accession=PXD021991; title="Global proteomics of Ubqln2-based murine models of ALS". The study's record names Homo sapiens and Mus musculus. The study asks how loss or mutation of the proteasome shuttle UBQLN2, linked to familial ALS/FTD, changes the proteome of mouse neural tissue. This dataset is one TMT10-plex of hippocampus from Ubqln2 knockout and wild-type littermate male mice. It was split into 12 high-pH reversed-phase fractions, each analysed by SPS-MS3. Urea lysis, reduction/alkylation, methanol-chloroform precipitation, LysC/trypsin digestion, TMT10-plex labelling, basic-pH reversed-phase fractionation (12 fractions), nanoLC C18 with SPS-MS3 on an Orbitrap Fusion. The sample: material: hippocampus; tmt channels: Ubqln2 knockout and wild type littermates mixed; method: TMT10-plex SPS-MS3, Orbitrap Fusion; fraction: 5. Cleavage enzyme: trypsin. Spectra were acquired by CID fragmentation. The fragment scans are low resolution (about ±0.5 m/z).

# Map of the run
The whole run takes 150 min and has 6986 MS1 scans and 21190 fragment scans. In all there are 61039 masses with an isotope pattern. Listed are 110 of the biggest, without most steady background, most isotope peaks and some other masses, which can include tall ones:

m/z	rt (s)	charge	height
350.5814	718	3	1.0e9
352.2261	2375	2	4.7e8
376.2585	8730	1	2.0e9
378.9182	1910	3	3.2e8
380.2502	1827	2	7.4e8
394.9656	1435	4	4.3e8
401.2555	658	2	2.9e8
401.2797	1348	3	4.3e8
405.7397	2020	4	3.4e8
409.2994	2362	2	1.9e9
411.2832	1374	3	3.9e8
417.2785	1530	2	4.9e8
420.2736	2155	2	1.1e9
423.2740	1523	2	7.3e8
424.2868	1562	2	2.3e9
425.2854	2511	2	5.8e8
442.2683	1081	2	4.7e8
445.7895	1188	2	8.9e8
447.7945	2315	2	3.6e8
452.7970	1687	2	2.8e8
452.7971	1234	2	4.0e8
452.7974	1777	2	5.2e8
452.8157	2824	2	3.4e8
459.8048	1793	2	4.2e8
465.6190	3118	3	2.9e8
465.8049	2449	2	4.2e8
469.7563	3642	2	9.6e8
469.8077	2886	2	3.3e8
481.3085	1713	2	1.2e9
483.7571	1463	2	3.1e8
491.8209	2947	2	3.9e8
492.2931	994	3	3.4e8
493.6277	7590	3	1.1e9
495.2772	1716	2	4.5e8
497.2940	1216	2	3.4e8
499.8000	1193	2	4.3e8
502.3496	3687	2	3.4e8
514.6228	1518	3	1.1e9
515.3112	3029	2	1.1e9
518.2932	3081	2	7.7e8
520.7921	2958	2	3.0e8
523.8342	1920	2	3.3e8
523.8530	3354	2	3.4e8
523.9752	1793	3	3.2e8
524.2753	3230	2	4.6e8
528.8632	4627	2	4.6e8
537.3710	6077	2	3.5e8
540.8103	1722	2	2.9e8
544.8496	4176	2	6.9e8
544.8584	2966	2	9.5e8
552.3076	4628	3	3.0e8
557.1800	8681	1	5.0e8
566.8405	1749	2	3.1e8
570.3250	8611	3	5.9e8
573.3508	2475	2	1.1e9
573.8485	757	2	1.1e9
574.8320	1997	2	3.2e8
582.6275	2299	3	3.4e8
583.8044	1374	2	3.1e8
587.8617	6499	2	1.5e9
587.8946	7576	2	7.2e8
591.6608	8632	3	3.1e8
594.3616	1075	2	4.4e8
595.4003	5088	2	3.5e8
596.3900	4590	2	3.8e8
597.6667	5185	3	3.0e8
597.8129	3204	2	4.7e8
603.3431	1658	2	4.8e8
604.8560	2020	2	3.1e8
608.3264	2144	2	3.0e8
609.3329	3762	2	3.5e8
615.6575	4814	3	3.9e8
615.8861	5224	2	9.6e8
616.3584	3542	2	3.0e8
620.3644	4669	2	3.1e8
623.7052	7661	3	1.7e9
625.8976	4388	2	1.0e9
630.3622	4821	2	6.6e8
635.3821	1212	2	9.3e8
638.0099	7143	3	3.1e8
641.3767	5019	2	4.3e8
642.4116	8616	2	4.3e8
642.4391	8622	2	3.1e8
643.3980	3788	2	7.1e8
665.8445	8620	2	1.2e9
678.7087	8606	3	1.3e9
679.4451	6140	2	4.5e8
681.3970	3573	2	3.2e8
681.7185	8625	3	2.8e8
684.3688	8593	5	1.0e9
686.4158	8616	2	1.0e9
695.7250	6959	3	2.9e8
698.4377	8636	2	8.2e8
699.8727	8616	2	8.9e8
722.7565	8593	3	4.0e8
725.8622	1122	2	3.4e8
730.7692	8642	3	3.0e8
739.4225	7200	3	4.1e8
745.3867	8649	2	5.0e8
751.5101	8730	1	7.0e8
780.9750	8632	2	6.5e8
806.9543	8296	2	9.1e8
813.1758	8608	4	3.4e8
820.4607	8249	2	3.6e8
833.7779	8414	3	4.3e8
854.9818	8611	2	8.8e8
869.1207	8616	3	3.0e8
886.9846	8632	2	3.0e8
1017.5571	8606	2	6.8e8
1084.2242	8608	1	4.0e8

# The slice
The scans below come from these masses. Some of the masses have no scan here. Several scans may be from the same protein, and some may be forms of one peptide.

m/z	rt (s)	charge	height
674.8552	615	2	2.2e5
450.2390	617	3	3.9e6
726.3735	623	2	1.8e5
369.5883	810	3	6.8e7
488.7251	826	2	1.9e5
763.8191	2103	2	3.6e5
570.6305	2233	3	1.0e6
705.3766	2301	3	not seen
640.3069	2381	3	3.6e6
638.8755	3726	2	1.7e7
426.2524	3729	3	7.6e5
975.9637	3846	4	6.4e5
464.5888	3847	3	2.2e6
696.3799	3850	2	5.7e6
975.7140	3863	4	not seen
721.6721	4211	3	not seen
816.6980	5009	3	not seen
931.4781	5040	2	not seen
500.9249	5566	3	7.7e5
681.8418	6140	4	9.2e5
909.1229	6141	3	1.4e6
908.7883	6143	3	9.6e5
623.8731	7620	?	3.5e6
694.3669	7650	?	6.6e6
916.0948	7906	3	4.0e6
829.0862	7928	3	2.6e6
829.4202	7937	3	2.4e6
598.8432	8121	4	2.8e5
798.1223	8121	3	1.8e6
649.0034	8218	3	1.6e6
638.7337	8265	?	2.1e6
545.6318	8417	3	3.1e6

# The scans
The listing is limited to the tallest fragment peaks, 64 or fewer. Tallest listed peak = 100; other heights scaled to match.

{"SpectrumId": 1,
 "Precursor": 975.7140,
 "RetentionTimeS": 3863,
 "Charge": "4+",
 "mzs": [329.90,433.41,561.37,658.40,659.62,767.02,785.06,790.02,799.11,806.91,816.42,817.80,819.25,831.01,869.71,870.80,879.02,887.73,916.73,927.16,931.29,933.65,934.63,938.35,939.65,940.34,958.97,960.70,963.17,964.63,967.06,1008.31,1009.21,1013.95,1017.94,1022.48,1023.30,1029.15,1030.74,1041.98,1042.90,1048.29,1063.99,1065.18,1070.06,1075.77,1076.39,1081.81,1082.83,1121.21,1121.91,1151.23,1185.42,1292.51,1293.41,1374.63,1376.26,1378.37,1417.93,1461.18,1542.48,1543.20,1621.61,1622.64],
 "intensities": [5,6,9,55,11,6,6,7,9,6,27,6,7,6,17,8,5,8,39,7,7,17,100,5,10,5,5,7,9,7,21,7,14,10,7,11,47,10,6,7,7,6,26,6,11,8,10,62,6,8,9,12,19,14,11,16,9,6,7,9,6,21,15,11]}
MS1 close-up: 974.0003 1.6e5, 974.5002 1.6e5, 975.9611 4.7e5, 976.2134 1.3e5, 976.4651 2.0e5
Proposed peptide: (tmt)-ASYSSGYQSHQGQQQPYNQSQYSSYGTPQGK(tmt)
Probability: 90%
Could also be: nothing close
Protein: Interleukin enhancer-binding factor 3 (Ilf3, Q9Z1X4)
Fragment assignments: y(4)++ at 329.90; y(2) at 433.41; y(3) at 561.37; y(4) at 658.40; y(6) at 816.42; y(14)++ at 887.73; b(17)++ at 1063.99; y(17)++ at 1081.81; b(18)++ at 1121.21; b(19)++ at 1185.42; b(21)++ at 1292.51; b(23)++ at 1417.93; b(24)++ at 1461.18; b(27)++ at 1621.61

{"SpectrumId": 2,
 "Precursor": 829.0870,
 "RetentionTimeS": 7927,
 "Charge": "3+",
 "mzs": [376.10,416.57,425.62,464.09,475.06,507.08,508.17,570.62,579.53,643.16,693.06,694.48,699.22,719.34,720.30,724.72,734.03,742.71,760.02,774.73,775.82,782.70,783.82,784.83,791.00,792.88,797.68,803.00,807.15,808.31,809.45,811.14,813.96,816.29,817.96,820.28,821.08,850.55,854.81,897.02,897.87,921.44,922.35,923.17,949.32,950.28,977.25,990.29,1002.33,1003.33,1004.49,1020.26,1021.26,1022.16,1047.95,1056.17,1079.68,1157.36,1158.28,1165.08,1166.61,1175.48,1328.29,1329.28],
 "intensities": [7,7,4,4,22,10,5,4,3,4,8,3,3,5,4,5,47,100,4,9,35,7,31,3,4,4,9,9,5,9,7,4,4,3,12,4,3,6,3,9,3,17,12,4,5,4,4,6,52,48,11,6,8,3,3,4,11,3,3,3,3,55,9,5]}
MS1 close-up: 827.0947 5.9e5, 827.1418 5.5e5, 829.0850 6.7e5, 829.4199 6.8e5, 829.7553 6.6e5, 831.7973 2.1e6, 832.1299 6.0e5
Proposed peptide: (tmt)-VYYTMDPTQHVNNWMK(tmt)
Probability: 98%
Could also be: nothing close
Protein: Receptor-type tyrosine-protein phosphatase delta (Ptprd, Q64487)
Fragment assignments: y(1) at 376.10; a(2) at 464.09; b(2)-NH3 at 475.06; y(2) at 507.08; y(8)++ at 643.16; y(10)++ at 742.71; b(11)++ at 782.70; y(4) at 807.15; b(13)++ at 897.02; y(5) at 921.44; y(5) M+1 at 922.35; b(6) at 1002.33; y(6) at 1020.26; y(7) at 1157.36; b(9) at 1328.29; b(9) M+1 at 1329.28

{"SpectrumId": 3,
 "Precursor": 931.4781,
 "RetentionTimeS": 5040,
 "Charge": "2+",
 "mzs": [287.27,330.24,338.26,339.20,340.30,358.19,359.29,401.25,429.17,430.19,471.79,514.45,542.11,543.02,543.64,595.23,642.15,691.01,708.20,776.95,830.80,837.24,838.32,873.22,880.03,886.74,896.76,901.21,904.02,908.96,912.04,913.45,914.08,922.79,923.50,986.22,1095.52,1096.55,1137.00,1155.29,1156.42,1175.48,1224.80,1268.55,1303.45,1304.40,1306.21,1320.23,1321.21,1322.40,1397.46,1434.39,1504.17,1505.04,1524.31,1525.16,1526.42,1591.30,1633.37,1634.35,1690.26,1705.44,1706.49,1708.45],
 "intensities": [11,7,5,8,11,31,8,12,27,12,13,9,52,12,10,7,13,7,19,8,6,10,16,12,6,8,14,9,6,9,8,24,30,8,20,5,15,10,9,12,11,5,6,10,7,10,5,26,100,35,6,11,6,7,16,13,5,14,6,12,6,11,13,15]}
Proposed peptide: (tmt)-GAALPEQEELQEYR
Probability: 99%
Could also be: nothing close
Protein: Protein phosphatase 1 regulatory subunit 3G (Ppp1r3g, Q9CW07)
Fragment assignments: b(1) at 287.27; a(2) at 330.24; y(2) at 338.26; b(2)-H2O at 340.30; b(2) at 358.19; b(2) M+1 at 359.29; a(3) at 401.25; b(3) at 429.17; b(4) at 542.11; b(4) M+1 at 543.02; y(4) at 595.23; y(5) at 708.20; y(6) at 837.24; y(10)-NH3 at 1303.45

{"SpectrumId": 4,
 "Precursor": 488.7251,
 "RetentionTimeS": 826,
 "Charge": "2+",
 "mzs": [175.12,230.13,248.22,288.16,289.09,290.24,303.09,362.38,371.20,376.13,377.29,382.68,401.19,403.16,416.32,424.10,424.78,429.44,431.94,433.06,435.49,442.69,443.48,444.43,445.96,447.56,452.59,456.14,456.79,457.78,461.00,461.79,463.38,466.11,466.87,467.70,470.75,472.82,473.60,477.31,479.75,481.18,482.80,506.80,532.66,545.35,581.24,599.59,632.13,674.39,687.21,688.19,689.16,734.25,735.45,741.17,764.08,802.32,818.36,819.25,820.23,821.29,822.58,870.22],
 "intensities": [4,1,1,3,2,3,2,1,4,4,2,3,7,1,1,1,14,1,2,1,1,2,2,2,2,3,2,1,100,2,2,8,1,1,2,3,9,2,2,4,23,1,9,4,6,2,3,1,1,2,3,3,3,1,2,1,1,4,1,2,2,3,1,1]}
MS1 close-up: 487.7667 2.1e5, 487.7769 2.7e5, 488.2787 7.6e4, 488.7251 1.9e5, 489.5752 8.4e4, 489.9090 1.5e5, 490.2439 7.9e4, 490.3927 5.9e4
Proposed peptide: not identified

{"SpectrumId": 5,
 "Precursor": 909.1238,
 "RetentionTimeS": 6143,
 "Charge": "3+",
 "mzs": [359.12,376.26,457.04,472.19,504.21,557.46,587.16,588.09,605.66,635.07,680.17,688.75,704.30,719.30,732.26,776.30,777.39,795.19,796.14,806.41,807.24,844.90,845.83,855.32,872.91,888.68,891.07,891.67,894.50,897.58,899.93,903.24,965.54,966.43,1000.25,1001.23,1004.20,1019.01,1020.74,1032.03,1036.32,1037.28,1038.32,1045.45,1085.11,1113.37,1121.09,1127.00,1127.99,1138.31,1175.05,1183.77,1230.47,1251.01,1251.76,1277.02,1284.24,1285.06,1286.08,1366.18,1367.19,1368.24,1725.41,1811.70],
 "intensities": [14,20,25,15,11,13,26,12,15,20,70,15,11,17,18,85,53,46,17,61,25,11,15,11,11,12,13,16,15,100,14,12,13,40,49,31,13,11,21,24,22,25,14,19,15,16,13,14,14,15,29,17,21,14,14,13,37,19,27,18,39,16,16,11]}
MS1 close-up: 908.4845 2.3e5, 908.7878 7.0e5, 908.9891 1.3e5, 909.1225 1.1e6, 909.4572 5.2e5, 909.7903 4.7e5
Proposed peptide: (tmt)-EIYC(cam)IQTNDNMLSHGNTQK(tmt) as its M+1 isotope
Probability: 99%
Could also be: nothing close
Protein: Thrombospondin type-1 domain-containing protein 7A (Thsd7a, Q69ZU6)
Fragment assignments: b(1) or y(1)-NH3 at 359.12; y(1) at 376.26; y(6)++ at 457.04; b(2) at 472.19; y(2) at 504.21; y(3)-H2O at 587.16; y(3)-H2O M+1 at 588.09; b(3) at 635.07; y(10)++ at 680.17; y(4) at 719.30; y(5) at 776.30; y(5) M+1 at 777.39; b(4) at 795.19; b(4) M+1 at 796.14; b(11)++ at 806.41; y(13)++ at 844.90; b(13)-H2O++ at 897.58; y(14)-H2O++ at 899.93; y(15)++ at 965.54; b(14)-NH3++ or b(14)-H2O++ at 966.43; y(7) at 1000.25; y(7) M+1 at 1001.23; b(6) at 1036.32; y(16)++ at 1045.45; y(8) at 1113.37; y(17)++ at 1127.00; b(18)++ at 1175.05; y(18)++ at 1183.77; b(13) at 1811.70

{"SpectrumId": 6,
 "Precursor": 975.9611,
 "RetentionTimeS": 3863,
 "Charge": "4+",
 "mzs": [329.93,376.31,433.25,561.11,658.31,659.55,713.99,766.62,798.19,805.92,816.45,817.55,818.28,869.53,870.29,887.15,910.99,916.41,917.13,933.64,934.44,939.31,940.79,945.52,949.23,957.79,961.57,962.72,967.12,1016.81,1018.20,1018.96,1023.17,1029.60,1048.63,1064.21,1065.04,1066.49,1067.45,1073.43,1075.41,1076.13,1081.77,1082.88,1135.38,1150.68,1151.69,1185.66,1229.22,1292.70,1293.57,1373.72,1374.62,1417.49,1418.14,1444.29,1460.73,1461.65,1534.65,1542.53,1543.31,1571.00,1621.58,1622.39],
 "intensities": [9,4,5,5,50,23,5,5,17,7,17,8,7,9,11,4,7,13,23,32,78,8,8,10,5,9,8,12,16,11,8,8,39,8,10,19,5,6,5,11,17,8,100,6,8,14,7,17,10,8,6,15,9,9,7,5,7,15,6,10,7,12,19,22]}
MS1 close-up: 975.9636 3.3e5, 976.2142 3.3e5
Proposed peptide: (tmt)-ASYSSGYQSHQGQQ(deam)QPYNQSQYSSYGTPQGK(tmt)
Probability: 25%
Could also be: (tmt)-ASYSSGYQSHQ(deam)GQQQPYNQSQYSSYGTPQGK(tmt) (25%); (tmt)-ASYSSGYQSHQGQQQPYN(deam)QSQYSSYGTPQGK(tmt) (15%); (tmt)-ASYSSGYQSHQGQQQ(deam)PYNQSQYSSYGTPQGK(tmt) (15%)
Same sequence; the site is what is uncertain.
Protein: Interleukin enhancer-binding factor 3 (Ilf3, Q9Z1X4), if the peptide is right
Fragment assignments (first sequence): y(4)++ at 329.93; y(1) at 376.31; y(2) at 433.25; y(3) at 561.11; y(4) at 658.31; y(12)++ at 766.62; b(13)++ at 805.92; y(6) at 816.45; y(6) M+1 at 817.55; b(14)++ at 870.29; b(15)++ at 934.44; b(7) at 945.52; y(7)-H2O at 961.57; y(8)-H2O at 1048.63; b(17)++ at 1064.21; y(8) at 1066.49; y(8) M+1 at 1067.45; b(8) at 1073.43; y(17)++ at 1081.77; b(19)++ at 1185.66; b(20)++ at 1229.22; b(23)++ at 1418.14; b(24)++ at 1461.65; b(27)++ at 1622.39

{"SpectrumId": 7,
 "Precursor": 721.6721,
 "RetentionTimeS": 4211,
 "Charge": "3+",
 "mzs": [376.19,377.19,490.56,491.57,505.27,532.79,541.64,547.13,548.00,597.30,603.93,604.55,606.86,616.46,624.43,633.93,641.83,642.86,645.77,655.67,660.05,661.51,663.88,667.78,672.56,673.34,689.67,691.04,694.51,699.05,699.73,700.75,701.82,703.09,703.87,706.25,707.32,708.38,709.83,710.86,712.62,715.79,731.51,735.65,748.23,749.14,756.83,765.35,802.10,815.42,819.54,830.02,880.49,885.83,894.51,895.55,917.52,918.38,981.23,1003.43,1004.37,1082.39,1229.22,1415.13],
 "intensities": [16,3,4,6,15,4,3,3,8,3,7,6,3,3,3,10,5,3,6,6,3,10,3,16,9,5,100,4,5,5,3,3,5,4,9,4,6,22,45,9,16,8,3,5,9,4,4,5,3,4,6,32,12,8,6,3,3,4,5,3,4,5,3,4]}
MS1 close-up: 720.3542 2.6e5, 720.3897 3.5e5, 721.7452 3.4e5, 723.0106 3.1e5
Proposed peptide: (tmt)-QEDFMTTM(ox)DANEEK(tmt)
Probability: 98%
Could also be: nothing close
Protein: Spectrin beta chain, non-erythrocytic 1 (Sptbn1, Q62261)
Fragment assignments: y(1) at 376.19; y(1) M+1 at 377.19; y(2) at 505.27; b(9)++ at 672.56; precursor-H2O+++ at 715.79; y(4) at 748.23; b(11)++ at 765.35; y(5) at 819.54; b(12)++ at 830.02; b(5) at 880.49; b(7) at 1082.39

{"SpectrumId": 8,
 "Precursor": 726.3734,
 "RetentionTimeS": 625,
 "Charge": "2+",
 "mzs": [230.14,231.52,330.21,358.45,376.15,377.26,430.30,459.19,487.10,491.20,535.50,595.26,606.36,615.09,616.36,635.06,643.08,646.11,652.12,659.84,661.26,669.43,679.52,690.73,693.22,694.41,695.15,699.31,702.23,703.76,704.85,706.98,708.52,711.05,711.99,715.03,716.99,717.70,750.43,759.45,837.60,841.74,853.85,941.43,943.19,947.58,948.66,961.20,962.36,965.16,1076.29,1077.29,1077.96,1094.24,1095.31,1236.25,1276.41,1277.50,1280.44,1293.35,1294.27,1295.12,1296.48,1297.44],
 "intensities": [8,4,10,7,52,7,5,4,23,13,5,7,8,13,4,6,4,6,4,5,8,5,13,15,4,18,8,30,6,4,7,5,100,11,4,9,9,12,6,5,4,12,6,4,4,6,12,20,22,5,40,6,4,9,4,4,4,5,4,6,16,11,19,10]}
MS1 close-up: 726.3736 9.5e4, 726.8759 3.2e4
Proposed peptide: (tmt)-GAEQSGSDDK(tmt)
Probability: 99%
Could also be: nothing close
Protein: Acyl-CoA-binding domain-containing protein 5 (Acbd5, Q5XG73)
Fragment assignments: a(2) at 330.21; y(1) at 376.15; y(1) M+1 at 377.26; a(3) at 459.19; b(3) at 487.10; y(2) at 491.20; y(3) at 606.36; b(4) at 615.09; y(4) at 693.22; b(5) at 702.23; precursor-H2O++ at 716.99; b(8)-H2O at 943.19; b(8) at 961.20; b(9) at 1076.29; y(8) at 1094.24; y(8) M+1 at 1095.31

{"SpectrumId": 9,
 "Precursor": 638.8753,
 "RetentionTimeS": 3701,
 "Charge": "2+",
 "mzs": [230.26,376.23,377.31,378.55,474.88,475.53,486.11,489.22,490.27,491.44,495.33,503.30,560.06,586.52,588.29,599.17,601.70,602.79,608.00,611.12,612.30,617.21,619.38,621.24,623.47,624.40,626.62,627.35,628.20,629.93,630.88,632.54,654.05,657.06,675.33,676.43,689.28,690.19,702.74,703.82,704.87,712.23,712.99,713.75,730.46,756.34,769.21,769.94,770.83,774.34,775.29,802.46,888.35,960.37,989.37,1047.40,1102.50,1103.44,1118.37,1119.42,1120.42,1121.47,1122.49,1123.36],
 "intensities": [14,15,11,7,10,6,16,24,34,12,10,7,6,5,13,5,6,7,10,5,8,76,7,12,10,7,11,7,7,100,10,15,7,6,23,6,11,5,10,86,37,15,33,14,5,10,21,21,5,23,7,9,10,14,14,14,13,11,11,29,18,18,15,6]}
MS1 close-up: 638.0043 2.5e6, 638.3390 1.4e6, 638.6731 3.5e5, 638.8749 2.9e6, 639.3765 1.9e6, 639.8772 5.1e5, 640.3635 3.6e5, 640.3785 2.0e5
Proposed peptide: (tmt)-SGTISVNTLR
Probability: 99%
Could also be: nothing close
Protein: Neurexin-1 (Nrxn1, Q9CS84)
Fragment assignments: y(4)-NH3 at 486.11; y(4) at 503.30; b(4) at 588.29; precursor-H2O++ at 629.93; b(5) at 675.33; b(5) M+1 at 676.43; y(6) at 689.28; y(6) M+1 at 690.19; b(6)-H2O at 756.34; b(6) at 774.34; b(6) M+1 at 775.29; y(7) at 802.46; b(7) at 888.35; y(9) at 960.37; b(8) at 989.37; b(9) at 1102.50; b(9) M+1 at 1103.44

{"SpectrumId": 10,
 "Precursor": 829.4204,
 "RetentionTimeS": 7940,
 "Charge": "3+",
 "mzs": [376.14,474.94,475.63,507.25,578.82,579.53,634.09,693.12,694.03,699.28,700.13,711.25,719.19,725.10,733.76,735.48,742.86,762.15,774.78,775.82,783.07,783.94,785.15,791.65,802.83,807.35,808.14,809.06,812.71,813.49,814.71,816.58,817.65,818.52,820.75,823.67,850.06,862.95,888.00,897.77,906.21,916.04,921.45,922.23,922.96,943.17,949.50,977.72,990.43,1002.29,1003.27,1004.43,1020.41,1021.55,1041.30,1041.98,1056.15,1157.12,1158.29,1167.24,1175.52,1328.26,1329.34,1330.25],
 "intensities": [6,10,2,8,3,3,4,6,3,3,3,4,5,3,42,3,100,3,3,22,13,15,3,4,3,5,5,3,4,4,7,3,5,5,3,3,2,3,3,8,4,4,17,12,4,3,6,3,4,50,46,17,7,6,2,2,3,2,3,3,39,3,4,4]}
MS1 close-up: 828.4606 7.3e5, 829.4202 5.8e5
Proposed peptide: (tmt)-VYYTMDPTQHVNNWMK(tmt) as its M+1 isotope
Probability: 95%
Could also be: nothing close
Protein: Receptor-type tyrosine-protein phosphatase delta (Ptprd, Q64487)
Fragment assignments: y(1) at 376.14; y(2) at 507.25; b(10)++ at 733.76; y(10)++ at 742.86; b(11)++ at 783.07; y(4) at 807.35; y(13)++ at 916.04; y(5) at 921.45; b(6) at 1002.29; y(6) at 1020.41

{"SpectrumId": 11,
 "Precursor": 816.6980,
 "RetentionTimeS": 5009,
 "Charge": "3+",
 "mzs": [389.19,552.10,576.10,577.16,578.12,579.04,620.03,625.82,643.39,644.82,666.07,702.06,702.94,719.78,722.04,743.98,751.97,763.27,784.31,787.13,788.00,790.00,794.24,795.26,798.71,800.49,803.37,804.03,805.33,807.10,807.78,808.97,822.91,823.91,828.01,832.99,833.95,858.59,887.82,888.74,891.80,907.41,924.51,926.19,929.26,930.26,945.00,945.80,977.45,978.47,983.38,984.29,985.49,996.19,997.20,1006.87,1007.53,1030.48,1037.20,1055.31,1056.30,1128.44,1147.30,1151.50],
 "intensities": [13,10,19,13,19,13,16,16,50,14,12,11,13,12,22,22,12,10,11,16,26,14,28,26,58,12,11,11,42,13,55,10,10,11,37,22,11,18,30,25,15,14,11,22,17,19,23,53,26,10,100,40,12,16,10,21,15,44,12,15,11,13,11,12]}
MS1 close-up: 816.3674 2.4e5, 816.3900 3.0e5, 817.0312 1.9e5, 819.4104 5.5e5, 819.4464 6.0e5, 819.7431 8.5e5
Proposed peptide: (tmt)-C(cam)EQGEYWDNNEGANYTLR
Probability: 85%
Could also be: nothing close
Protein: Protein phosphatase 1 regulatory subunit 3G (Ppp1r3g, Q9CW07)
Fragment assignments: y(3) at 389.19; b(10)++ at 763.27; y(7) at 794.24; b(11)++ at 828.01; b(13)++ at 891.80; y(10) at 1151.50

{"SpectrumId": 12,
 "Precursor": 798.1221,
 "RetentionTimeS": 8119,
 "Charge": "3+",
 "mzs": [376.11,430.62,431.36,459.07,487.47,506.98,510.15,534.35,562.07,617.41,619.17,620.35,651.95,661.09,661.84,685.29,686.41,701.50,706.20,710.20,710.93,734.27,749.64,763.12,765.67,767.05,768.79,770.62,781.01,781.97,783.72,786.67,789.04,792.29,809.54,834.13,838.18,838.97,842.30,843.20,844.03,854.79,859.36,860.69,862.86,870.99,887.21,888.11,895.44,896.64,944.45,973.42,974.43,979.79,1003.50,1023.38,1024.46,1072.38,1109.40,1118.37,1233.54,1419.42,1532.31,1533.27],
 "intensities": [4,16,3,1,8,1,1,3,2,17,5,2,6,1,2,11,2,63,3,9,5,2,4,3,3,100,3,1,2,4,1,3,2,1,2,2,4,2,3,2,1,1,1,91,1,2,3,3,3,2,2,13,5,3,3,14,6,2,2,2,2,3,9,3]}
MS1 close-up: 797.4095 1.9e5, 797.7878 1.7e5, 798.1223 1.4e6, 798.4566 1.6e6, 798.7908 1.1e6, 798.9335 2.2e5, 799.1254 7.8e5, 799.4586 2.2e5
Proposed peptide: (tmt)-SAAPEPIQPISVIPGSGGEK(tmt)
Probability: 99%
Could also be: nothing close
Protein: TGF-beta-activated kinase 1 and MAP3K7-binding protein 3 (Tab3, Q571K4)
Fragment assignments: y(1) at 376.11; y(7)++ at 430.62; y(3) at 562.07; b(10)++ at 617.41; y(4) at 619.17; y(4) M+1 at 620.35; b(11)-H2O++ at 651.95; b(5) or y(12)++ at 685.29; b(12)-H2O++ at 701.50; y(5) at 706.20; b(12)++ at 710.20; y(6) at 763.12; b(13)++ at 767.05; y(7)-H2O at 842.30; y(7)-H2O M+1 at 843.20; y(7) at 860.69; b(7) at 895.44; y(8) at 973.42; y(8) M+1 at 974.43; b(8) at 1023.38; b(8) M+1 at 1024.46; b(10) at 1233.54

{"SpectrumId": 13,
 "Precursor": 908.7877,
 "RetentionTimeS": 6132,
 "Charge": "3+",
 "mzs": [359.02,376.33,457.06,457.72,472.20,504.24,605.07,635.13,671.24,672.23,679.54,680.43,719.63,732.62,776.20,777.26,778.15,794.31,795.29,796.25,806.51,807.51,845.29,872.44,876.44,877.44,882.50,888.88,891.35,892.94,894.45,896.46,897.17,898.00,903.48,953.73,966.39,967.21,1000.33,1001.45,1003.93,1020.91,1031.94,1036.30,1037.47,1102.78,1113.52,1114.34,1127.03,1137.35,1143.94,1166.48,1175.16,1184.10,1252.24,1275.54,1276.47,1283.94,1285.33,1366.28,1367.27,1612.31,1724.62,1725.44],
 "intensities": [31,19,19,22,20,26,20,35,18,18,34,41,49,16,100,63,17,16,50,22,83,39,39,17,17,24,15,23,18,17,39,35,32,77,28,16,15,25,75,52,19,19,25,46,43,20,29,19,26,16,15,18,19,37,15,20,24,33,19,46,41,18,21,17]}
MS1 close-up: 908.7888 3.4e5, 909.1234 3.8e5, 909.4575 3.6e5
Proposed peptide: (tmt)-EIYC(cam)IQTNDNMLSHGNTQK(tmt)
Probability: 99%
Could also be: nothing close
Protein: Thrombospondin type-1 domain-containing protein 7A (Thsd7a, Q69ZU6)
Fragment assignments: b(1) at 359.02; y(1) at 376.33; y(6)++ at 457.06; b(2) at 472.20; y(2) at 504.24; y(3) at 605.07; b(3) at 635.13; y(10)++ at 679.54; y(5) at 776.20; y(5) M+1 at 777.26; y(12)++ at 794.31; b(4) at 795.29; b(4) M+1 at 796.25; b(11)++ at 806.51; y(13)++ at 845.29; b(13)-H2O++ at 897.17; b(14)-NH3++ or b(14)-H2O++ at 966.39; y(7) at 1000.33; y(7) M+1 at 1001.45; b(15)++ at 1003.93; b(6) at 1036.30; y(8) at 1113.52; y(8) M+1 at 1114.34; y(17)++ at 1127.03; b(7) at 1137.35; b(18)-NH3++ or b(18)-H2O++ at 1166.48; b(18)++ or y(18)-NH3++ at 1175.16; b(9) at 1366.28; b(9) M+1 at 1367.27; b(12) at 1724.62; b(12) M+1 at 1725.44

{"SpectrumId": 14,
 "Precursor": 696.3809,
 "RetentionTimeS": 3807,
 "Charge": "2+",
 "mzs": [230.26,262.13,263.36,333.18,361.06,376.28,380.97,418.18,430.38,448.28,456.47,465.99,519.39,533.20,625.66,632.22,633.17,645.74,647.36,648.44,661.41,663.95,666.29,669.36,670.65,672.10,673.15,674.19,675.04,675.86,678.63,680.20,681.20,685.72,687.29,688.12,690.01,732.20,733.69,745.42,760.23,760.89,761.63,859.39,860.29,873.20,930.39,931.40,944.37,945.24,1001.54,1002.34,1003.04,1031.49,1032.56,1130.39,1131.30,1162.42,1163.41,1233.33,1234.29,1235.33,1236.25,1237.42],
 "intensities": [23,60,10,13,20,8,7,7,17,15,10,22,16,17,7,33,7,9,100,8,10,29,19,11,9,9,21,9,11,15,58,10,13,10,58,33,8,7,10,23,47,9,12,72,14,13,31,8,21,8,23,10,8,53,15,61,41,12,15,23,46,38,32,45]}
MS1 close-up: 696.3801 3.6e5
Proposed peptide: (tmt)-MSAQLVAAESR
Probability: 99%
Could also be: nothing close
Protein: Cortactin-binding protein 2 (Cttnbp2, B9EJA2)
Fragment assignments: y(2) at 262.13; a(1) at 333.18; b(1) at 361.06; b(2) at 448.28; b(3) at 519.39; y(5) at 533.20; y(6) at 632.22; y(6) M+1 at 633.17; b(4) at 647.36; b(4) M+1 at 648.44; precursor-H2O++ at 687.29; a(5) at 732.20; y(7) at 745.42; b(5) at 760.23; b(6) at 859.39; b(6) M+1 at 860.29; y(8) at 873.20; b(7) at 930.39; b(7) M+1 at 931.40; y(9) at 944.37; y(9) M+1 at 945.24; b(8) at 1001.54; b(8) M+1 at 1002.34; y(10) at 1031.49; y(10) M+1 at 1032.56; b(9) at 1130.39; b(9) M+1 at 1131.30

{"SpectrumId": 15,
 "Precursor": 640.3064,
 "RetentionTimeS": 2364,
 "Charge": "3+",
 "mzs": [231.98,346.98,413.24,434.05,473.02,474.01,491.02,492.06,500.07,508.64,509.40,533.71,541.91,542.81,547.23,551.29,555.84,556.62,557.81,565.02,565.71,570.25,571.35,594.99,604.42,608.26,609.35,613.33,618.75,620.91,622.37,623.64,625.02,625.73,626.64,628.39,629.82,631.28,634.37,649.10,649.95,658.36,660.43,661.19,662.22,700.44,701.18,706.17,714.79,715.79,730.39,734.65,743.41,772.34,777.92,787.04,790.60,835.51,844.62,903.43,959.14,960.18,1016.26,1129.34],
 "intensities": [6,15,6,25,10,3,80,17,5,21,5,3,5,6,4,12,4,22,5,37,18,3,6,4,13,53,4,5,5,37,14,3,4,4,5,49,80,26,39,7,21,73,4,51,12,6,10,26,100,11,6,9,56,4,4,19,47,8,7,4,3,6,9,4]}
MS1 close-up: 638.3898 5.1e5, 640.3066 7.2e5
Proposed peptide: (tmt)-GGGGSGQDNGLEGLGSDGR
Probability: 99%
Could also be: nothing close
Protein: U1 small nuclear ribonucleoprotein 70 kDa (Snrnp70, Q62376)
Fragment assignments: y(2) at 231.98; y(3) at 346.98; y(4) at 434.05; y(5)-H2O at 473.02; y(5)-H2O M+1 at 474.01; y(5) at 491.02; y(5) M+1 at 492.06; b(10)++ at 508.64; b(11)-H2O++ or b(11)-NH3++ at 556.62; b(11)++ at 565.02; y(6) at 604.42; b(12)-H2O++ at 620.91; b(12)++ at 629.82; precursor-H2O+++ at 634.37; b(13)++ at 658.36; y(7) at 661.19; y(7) M+1 at 662.22; b(14)++ at 714.79; b(7) at 730.39; b(15)++ at 743.41; b(16)-H2O++ at 777.92; b(16)++ at 787.04; b(17)-H2O++ at 835.51; y(9) at 903.43; b(9) at 959.14; y(10) at 960.18; b(10) at 1016.26; b(11) at 1129.34

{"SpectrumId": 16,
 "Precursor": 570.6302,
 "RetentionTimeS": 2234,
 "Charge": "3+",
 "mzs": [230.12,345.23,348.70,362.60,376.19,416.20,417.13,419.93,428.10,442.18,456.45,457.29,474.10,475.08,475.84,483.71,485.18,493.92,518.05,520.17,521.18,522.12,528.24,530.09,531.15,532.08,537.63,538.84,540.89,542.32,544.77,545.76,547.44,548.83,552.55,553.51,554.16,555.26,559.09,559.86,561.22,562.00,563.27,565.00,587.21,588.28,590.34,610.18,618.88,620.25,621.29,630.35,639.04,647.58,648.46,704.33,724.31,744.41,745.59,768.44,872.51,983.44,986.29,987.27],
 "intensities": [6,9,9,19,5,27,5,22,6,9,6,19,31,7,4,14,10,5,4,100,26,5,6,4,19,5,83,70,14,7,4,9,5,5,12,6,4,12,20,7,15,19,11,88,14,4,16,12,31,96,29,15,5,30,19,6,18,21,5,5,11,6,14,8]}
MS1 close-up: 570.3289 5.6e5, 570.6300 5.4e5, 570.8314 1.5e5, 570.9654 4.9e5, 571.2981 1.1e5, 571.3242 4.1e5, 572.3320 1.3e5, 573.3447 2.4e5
Proposed peptide: (tmt)-DELHNQNVDLQR
Probability: 99%
Could also be: nothing close
Protein: Dixin (Dixdc1, Q80Y83)
Fragment assignments: b(1) at 345.23; b(4)++ at 362.60; y(3) at 416.20; y(3) M+1 at 417.13; b(5)++ at 419.93; b(2) at 474.10; b(2) M+1 at 475.08; b(6)++ at 483.71; y(8)++ at 493.92; y(4) at 531.15; y(4) M+1 at 532.08; b(7)++ at 540.89; precursor-H2O+++ at 565.00; b(3) at 587.21; b(3) M+1 at 588.28; b(8)++ at 590.34; y(10)++ at 618.88; y(5) at 630.35; b(10)++ at 704.33; b(4) at 724.31; y(6) at 744.41; y(6) M+1 at 745.59; b(11)++ at 768.44; y(7) at 872.51; y(8) at 986.29; y(8) M+1 at 987.27

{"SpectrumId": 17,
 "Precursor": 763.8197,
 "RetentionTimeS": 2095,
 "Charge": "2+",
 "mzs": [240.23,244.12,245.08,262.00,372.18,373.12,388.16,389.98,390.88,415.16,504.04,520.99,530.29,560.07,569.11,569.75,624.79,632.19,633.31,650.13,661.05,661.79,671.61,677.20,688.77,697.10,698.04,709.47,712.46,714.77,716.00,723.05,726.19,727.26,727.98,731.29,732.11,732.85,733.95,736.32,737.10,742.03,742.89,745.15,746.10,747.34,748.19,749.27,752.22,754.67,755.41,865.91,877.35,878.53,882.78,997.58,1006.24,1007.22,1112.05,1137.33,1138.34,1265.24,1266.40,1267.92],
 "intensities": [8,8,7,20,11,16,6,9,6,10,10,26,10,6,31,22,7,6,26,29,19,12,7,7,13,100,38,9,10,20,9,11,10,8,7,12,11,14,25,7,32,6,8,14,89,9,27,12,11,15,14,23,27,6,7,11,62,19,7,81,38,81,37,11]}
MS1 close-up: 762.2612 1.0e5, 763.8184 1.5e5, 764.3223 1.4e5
Proposed peptide: (tmt)-NADMSEEMQQD
Probability: 99%
Could also be: nothing close
Protein: Dynein light chain 1, cytoplasmic (Dynll1, P63168)
Fragment assignments: y(2)-H2O at 244.12; y(2) at 262.00; y(3) at 389.98; b(2) at 415.16; y(4)-NH3 at 504.04; y(4) at 520.99; b(3) at 530.29; y(5)-H2O at 632.19; a(4) at 633.31; y(5) at 650.13; b(4) at 661.05; b(5)-NH3 at 731.29; b(5) at 748.19; b(5) M+1 at 749.27; precursor-H2O++ at 754.67; y(7) at 865.91; b(6) at 877.35; b(6) M+1 at 878.53; b(7) at 1006.24; b(7) M+1 at 1007.22; y(9) at 1112.05; b(8) at 1137.33; b(8) M+1 at 1138.34; b(9) at 1265.24; b(9) M+1 at 1266.40

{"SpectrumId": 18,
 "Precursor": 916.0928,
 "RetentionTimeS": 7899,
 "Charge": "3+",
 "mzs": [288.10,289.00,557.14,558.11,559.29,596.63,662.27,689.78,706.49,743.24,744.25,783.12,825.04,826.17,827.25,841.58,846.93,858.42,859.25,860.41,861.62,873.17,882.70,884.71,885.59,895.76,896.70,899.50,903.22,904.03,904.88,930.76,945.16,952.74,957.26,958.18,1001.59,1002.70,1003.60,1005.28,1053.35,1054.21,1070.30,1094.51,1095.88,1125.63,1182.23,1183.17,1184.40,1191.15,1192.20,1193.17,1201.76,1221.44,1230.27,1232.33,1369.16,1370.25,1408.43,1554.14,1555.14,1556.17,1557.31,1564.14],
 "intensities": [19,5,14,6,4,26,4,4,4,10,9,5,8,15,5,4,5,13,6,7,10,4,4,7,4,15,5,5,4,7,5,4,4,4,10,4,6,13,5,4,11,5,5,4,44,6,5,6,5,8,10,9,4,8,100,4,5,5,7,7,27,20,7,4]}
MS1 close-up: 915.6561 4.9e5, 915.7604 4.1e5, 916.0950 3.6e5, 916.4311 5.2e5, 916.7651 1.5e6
Proposed peptide: no reliable match

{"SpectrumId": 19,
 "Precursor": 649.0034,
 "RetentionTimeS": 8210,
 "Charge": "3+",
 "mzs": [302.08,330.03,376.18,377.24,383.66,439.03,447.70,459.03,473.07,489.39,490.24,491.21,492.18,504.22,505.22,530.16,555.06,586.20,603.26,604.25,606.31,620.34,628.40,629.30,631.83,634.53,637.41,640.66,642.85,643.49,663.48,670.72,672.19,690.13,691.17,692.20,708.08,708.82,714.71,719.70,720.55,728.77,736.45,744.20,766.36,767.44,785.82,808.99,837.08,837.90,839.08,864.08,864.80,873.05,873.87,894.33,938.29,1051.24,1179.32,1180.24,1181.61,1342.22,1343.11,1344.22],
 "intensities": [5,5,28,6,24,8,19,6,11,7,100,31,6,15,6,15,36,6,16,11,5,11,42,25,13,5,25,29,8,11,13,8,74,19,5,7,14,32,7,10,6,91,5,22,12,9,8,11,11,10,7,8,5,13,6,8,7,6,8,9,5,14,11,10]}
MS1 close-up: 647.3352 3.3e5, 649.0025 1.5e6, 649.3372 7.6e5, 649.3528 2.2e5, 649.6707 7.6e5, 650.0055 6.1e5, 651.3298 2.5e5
Proposed peptide: SIEEAC(cam)FTLQYLNK(tmt)
Probability: 99%
Could also be: nothing close
Protein: Microtubule-associated protein 1B (Map1b, P14873)
Fragment assignments: b(3) at 330.03; y(1) at 376.18; y(1) M+1 at 377.24; y(4)++ at 383.66; y(5)++ at 447.70; b(4) at 459.03; y(2) at 490.24; y(2) M+1 at 491.21; y(6)++ at 504.22; b(5) at 530.16; y(7)++ at 555.06; y(3)-NH3 at 586.20; y(3) at 603.26; y(8)++ at 628.40; b(11)++ or b(6)-H2O at 672.19; b(6) at 690.13; b(6) M+1 at 691.17; y(9)++ at 708.82; b(12)++ at 728.77; y(10)++ at 744.20; y(4) at 766.36; y(12)-H2O++ at 864.08; y(12)++ at 873.05; y(5) at 894.33; b(8) at 938.29; b(9) at 1051.24; b(10) at 1179.32

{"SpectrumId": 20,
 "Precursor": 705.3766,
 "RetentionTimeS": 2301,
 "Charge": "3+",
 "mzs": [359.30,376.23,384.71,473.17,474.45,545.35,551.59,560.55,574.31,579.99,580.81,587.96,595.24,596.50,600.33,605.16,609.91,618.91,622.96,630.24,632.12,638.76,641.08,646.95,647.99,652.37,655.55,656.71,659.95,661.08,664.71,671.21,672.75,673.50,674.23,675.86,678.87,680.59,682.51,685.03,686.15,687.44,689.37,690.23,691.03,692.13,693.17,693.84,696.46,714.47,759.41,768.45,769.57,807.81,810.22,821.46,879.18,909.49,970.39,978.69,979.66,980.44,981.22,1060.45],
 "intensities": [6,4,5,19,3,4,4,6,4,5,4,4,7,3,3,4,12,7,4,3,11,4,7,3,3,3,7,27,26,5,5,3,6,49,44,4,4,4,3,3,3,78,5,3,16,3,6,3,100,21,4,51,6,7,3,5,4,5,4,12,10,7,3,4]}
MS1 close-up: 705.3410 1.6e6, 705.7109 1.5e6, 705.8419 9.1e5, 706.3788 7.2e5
Proposed peptide: (tmt)-EAAADTSGREEPPTPK(tmt)
Probability: 99%
Could also be: nothing close
Protein: Formin-like protein 1 (Fmnl1, Q9JL26)
Fragment assignments: y(1) at 376.23; y(2) or a(3) at 473.17; y(3) at 574.31; b(11)++ at 673.50; b(5) at 687.44; y(11)++ at 714.47; y(5) at 768.45; y(5) M+1 at 769.57

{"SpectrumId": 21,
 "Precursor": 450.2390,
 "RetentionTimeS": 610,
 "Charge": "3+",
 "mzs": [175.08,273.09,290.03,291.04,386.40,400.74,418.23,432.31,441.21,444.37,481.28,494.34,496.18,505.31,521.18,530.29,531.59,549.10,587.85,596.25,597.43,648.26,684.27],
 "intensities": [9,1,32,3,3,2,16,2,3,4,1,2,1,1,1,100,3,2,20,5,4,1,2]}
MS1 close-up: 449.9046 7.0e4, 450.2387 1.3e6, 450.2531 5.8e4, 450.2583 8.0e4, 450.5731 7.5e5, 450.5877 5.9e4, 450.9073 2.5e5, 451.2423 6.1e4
Proposed peptide: (tmt)-RESVVSGDDR
Probability: 99%
Could also be: nothing close
Protein: Microtubule-associated protein 1B (Map1b, P14873)
Fragment assignments: y(1) at 175.08; y(2) at 290.03; b(1) at 386.40; b(8)++ at 530.29; y(5) at 549.10; b(9)++ at 587.85; y(6) at 648.26

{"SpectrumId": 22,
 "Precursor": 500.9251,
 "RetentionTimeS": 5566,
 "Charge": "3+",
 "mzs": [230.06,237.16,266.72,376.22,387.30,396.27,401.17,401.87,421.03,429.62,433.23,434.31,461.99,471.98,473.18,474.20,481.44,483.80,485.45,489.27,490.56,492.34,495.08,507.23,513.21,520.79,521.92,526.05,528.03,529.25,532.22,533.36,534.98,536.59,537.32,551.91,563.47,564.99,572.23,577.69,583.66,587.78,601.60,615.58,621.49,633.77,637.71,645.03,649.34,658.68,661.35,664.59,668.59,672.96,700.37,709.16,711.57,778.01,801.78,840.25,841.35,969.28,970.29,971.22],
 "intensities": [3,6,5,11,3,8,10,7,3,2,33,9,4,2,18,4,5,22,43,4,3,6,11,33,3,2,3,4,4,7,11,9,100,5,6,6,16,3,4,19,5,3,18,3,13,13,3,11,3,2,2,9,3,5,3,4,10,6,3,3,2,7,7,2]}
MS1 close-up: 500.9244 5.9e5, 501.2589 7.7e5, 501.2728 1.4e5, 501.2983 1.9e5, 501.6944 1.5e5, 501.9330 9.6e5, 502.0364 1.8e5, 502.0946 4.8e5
Proposed peptide: (tmt)-GDFC(cam)MEVGK(tmt)
Probability: 90%
Could also be: nothing close
Protein: Nucleoside diphosphate kinase 3 (Nme3, Q9WV85)
Fragment assignments: y(1) at 376.22; y(2) at 433.23; y(2) M+1 at 434.31; b(6)++ at 485.45; precursor-H2O+++ at 495.08; y(3) at 532.22; b(7)++ at 534.98; b(8)++ at 563.47; y(4) at 661.35; b(4) at 709.16; b(5) at 840.25; b(6) at 969.28

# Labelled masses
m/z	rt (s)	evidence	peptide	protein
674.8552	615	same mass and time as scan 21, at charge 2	(tmt)-RESVVSGDDR	Map1b
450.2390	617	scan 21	(tmt)-RESVVSGDDR	Map1b
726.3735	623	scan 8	(tmt)-GAEQSGSDDK(tmt)	Acbd5
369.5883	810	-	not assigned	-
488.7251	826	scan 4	not assigned	-
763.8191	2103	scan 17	(tmt)-NADMSEEMQQD	Dynll1
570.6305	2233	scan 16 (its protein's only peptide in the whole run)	(tmt)-DELHNQNVDLQR	Dixdc1 (rests on one peptide)
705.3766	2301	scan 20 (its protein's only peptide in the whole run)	(tmt)-EAAADTSGREEPPTPK(tmt)	Fmnl1 (rests on one peptide)
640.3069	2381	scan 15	(tmt)-GGGGSGQDNGLEGLGSDGR	Snrnp70
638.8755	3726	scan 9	(tmt)-SGTISVNTLR	Nrxn1
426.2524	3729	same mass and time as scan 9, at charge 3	(tmt)-SGTISVNTLR	Nrxn1
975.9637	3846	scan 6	(tmt)-ASYSSGYQSHQGQQ(deam)QPYNQSQYSSYGTPQGK(tmt) (only a guess)	Ilf3, if the peptide is right
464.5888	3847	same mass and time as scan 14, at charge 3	(tmt)-MSAQLVAAESR	Cttnbp2
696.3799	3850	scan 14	(tmt)-MSAQLVAAESR	Cttnbp2
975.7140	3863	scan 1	(tmt)-ASYSSGYQSHQGQQQPYNQSQYSSYGTPQGK(tmt)	Ilf3
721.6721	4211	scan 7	(tmt)-QEDFMTTM(ox)DANEEK(tmt)	Sptbn1
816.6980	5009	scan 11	(tmt)-C(cam)EQGEYWDNNEGANYTLR	Ppp1r3g
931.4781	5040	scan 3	(tmt)-GAALPEQEELQEYR	Ppp1r3g
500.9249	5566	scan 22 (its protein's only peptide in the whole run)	(tmt)-GDFC(cam)MEVGK(tmt)	Nme3 (rests on one peptide)
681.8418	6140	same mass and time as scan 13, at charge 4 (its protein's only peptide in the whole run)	(tmt)-EIYC(cam)IQTNDNMLSHGNTQK(tmt)	Thsd7a (rests on one peptide)
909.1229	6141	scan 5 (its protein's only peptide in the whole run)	(tmt)-EIYC(cam)IQTNDNMLSHGNTQK(tmt) as its M+1 isotope	Thsd7a (rests on one peptide)
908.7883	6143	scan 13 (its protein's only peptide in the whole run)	(tmt)-EIYC(cam)IQTNDNMLSHGNTQK(tmt)	Thsd7a (rests on one peptide)
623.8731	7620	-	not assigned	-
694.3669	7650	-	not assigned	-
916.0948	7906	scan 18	not assigned	-
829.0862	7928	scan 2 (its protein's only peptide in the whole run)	(tmt)-VYYTMDPTQHVNNWMK(tmt)	Ptprd (rests on one peptide)
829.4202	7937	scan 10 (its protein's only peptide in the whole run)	(tmt)-VYYTMDPTQHVNNWMK(tmt) as its M+1 isotope	Ptprd (rests on one peptide)
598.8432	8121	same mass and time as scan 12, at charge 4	(tmt)-SAAPEPIQPISVIPGSGGEK(tmt)	Tab3
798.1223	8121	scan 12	(tmt)-SAAPEPIQPISVIPGSGGEK(tmt)	Tab3
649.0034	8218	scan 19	SIEEAC(cam)FTLQYLNK(tmt)	Map1b
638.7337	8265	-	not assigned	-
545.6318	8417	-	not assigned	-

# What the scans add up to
- Scans 3 and 11: 2 peptides of Protein phosphatase 1 regulatory subunit 3G (Ppp1r3g, Q9CW07). These scans cover residues 60-73 and 322-339 of its 347 residues.
- Scans 19 and 21: 2 peptides of Microtubule-associated protein 1B (Map1b, P14873). These scans cover residues 377-390 and 987-996 of its 2464 residues.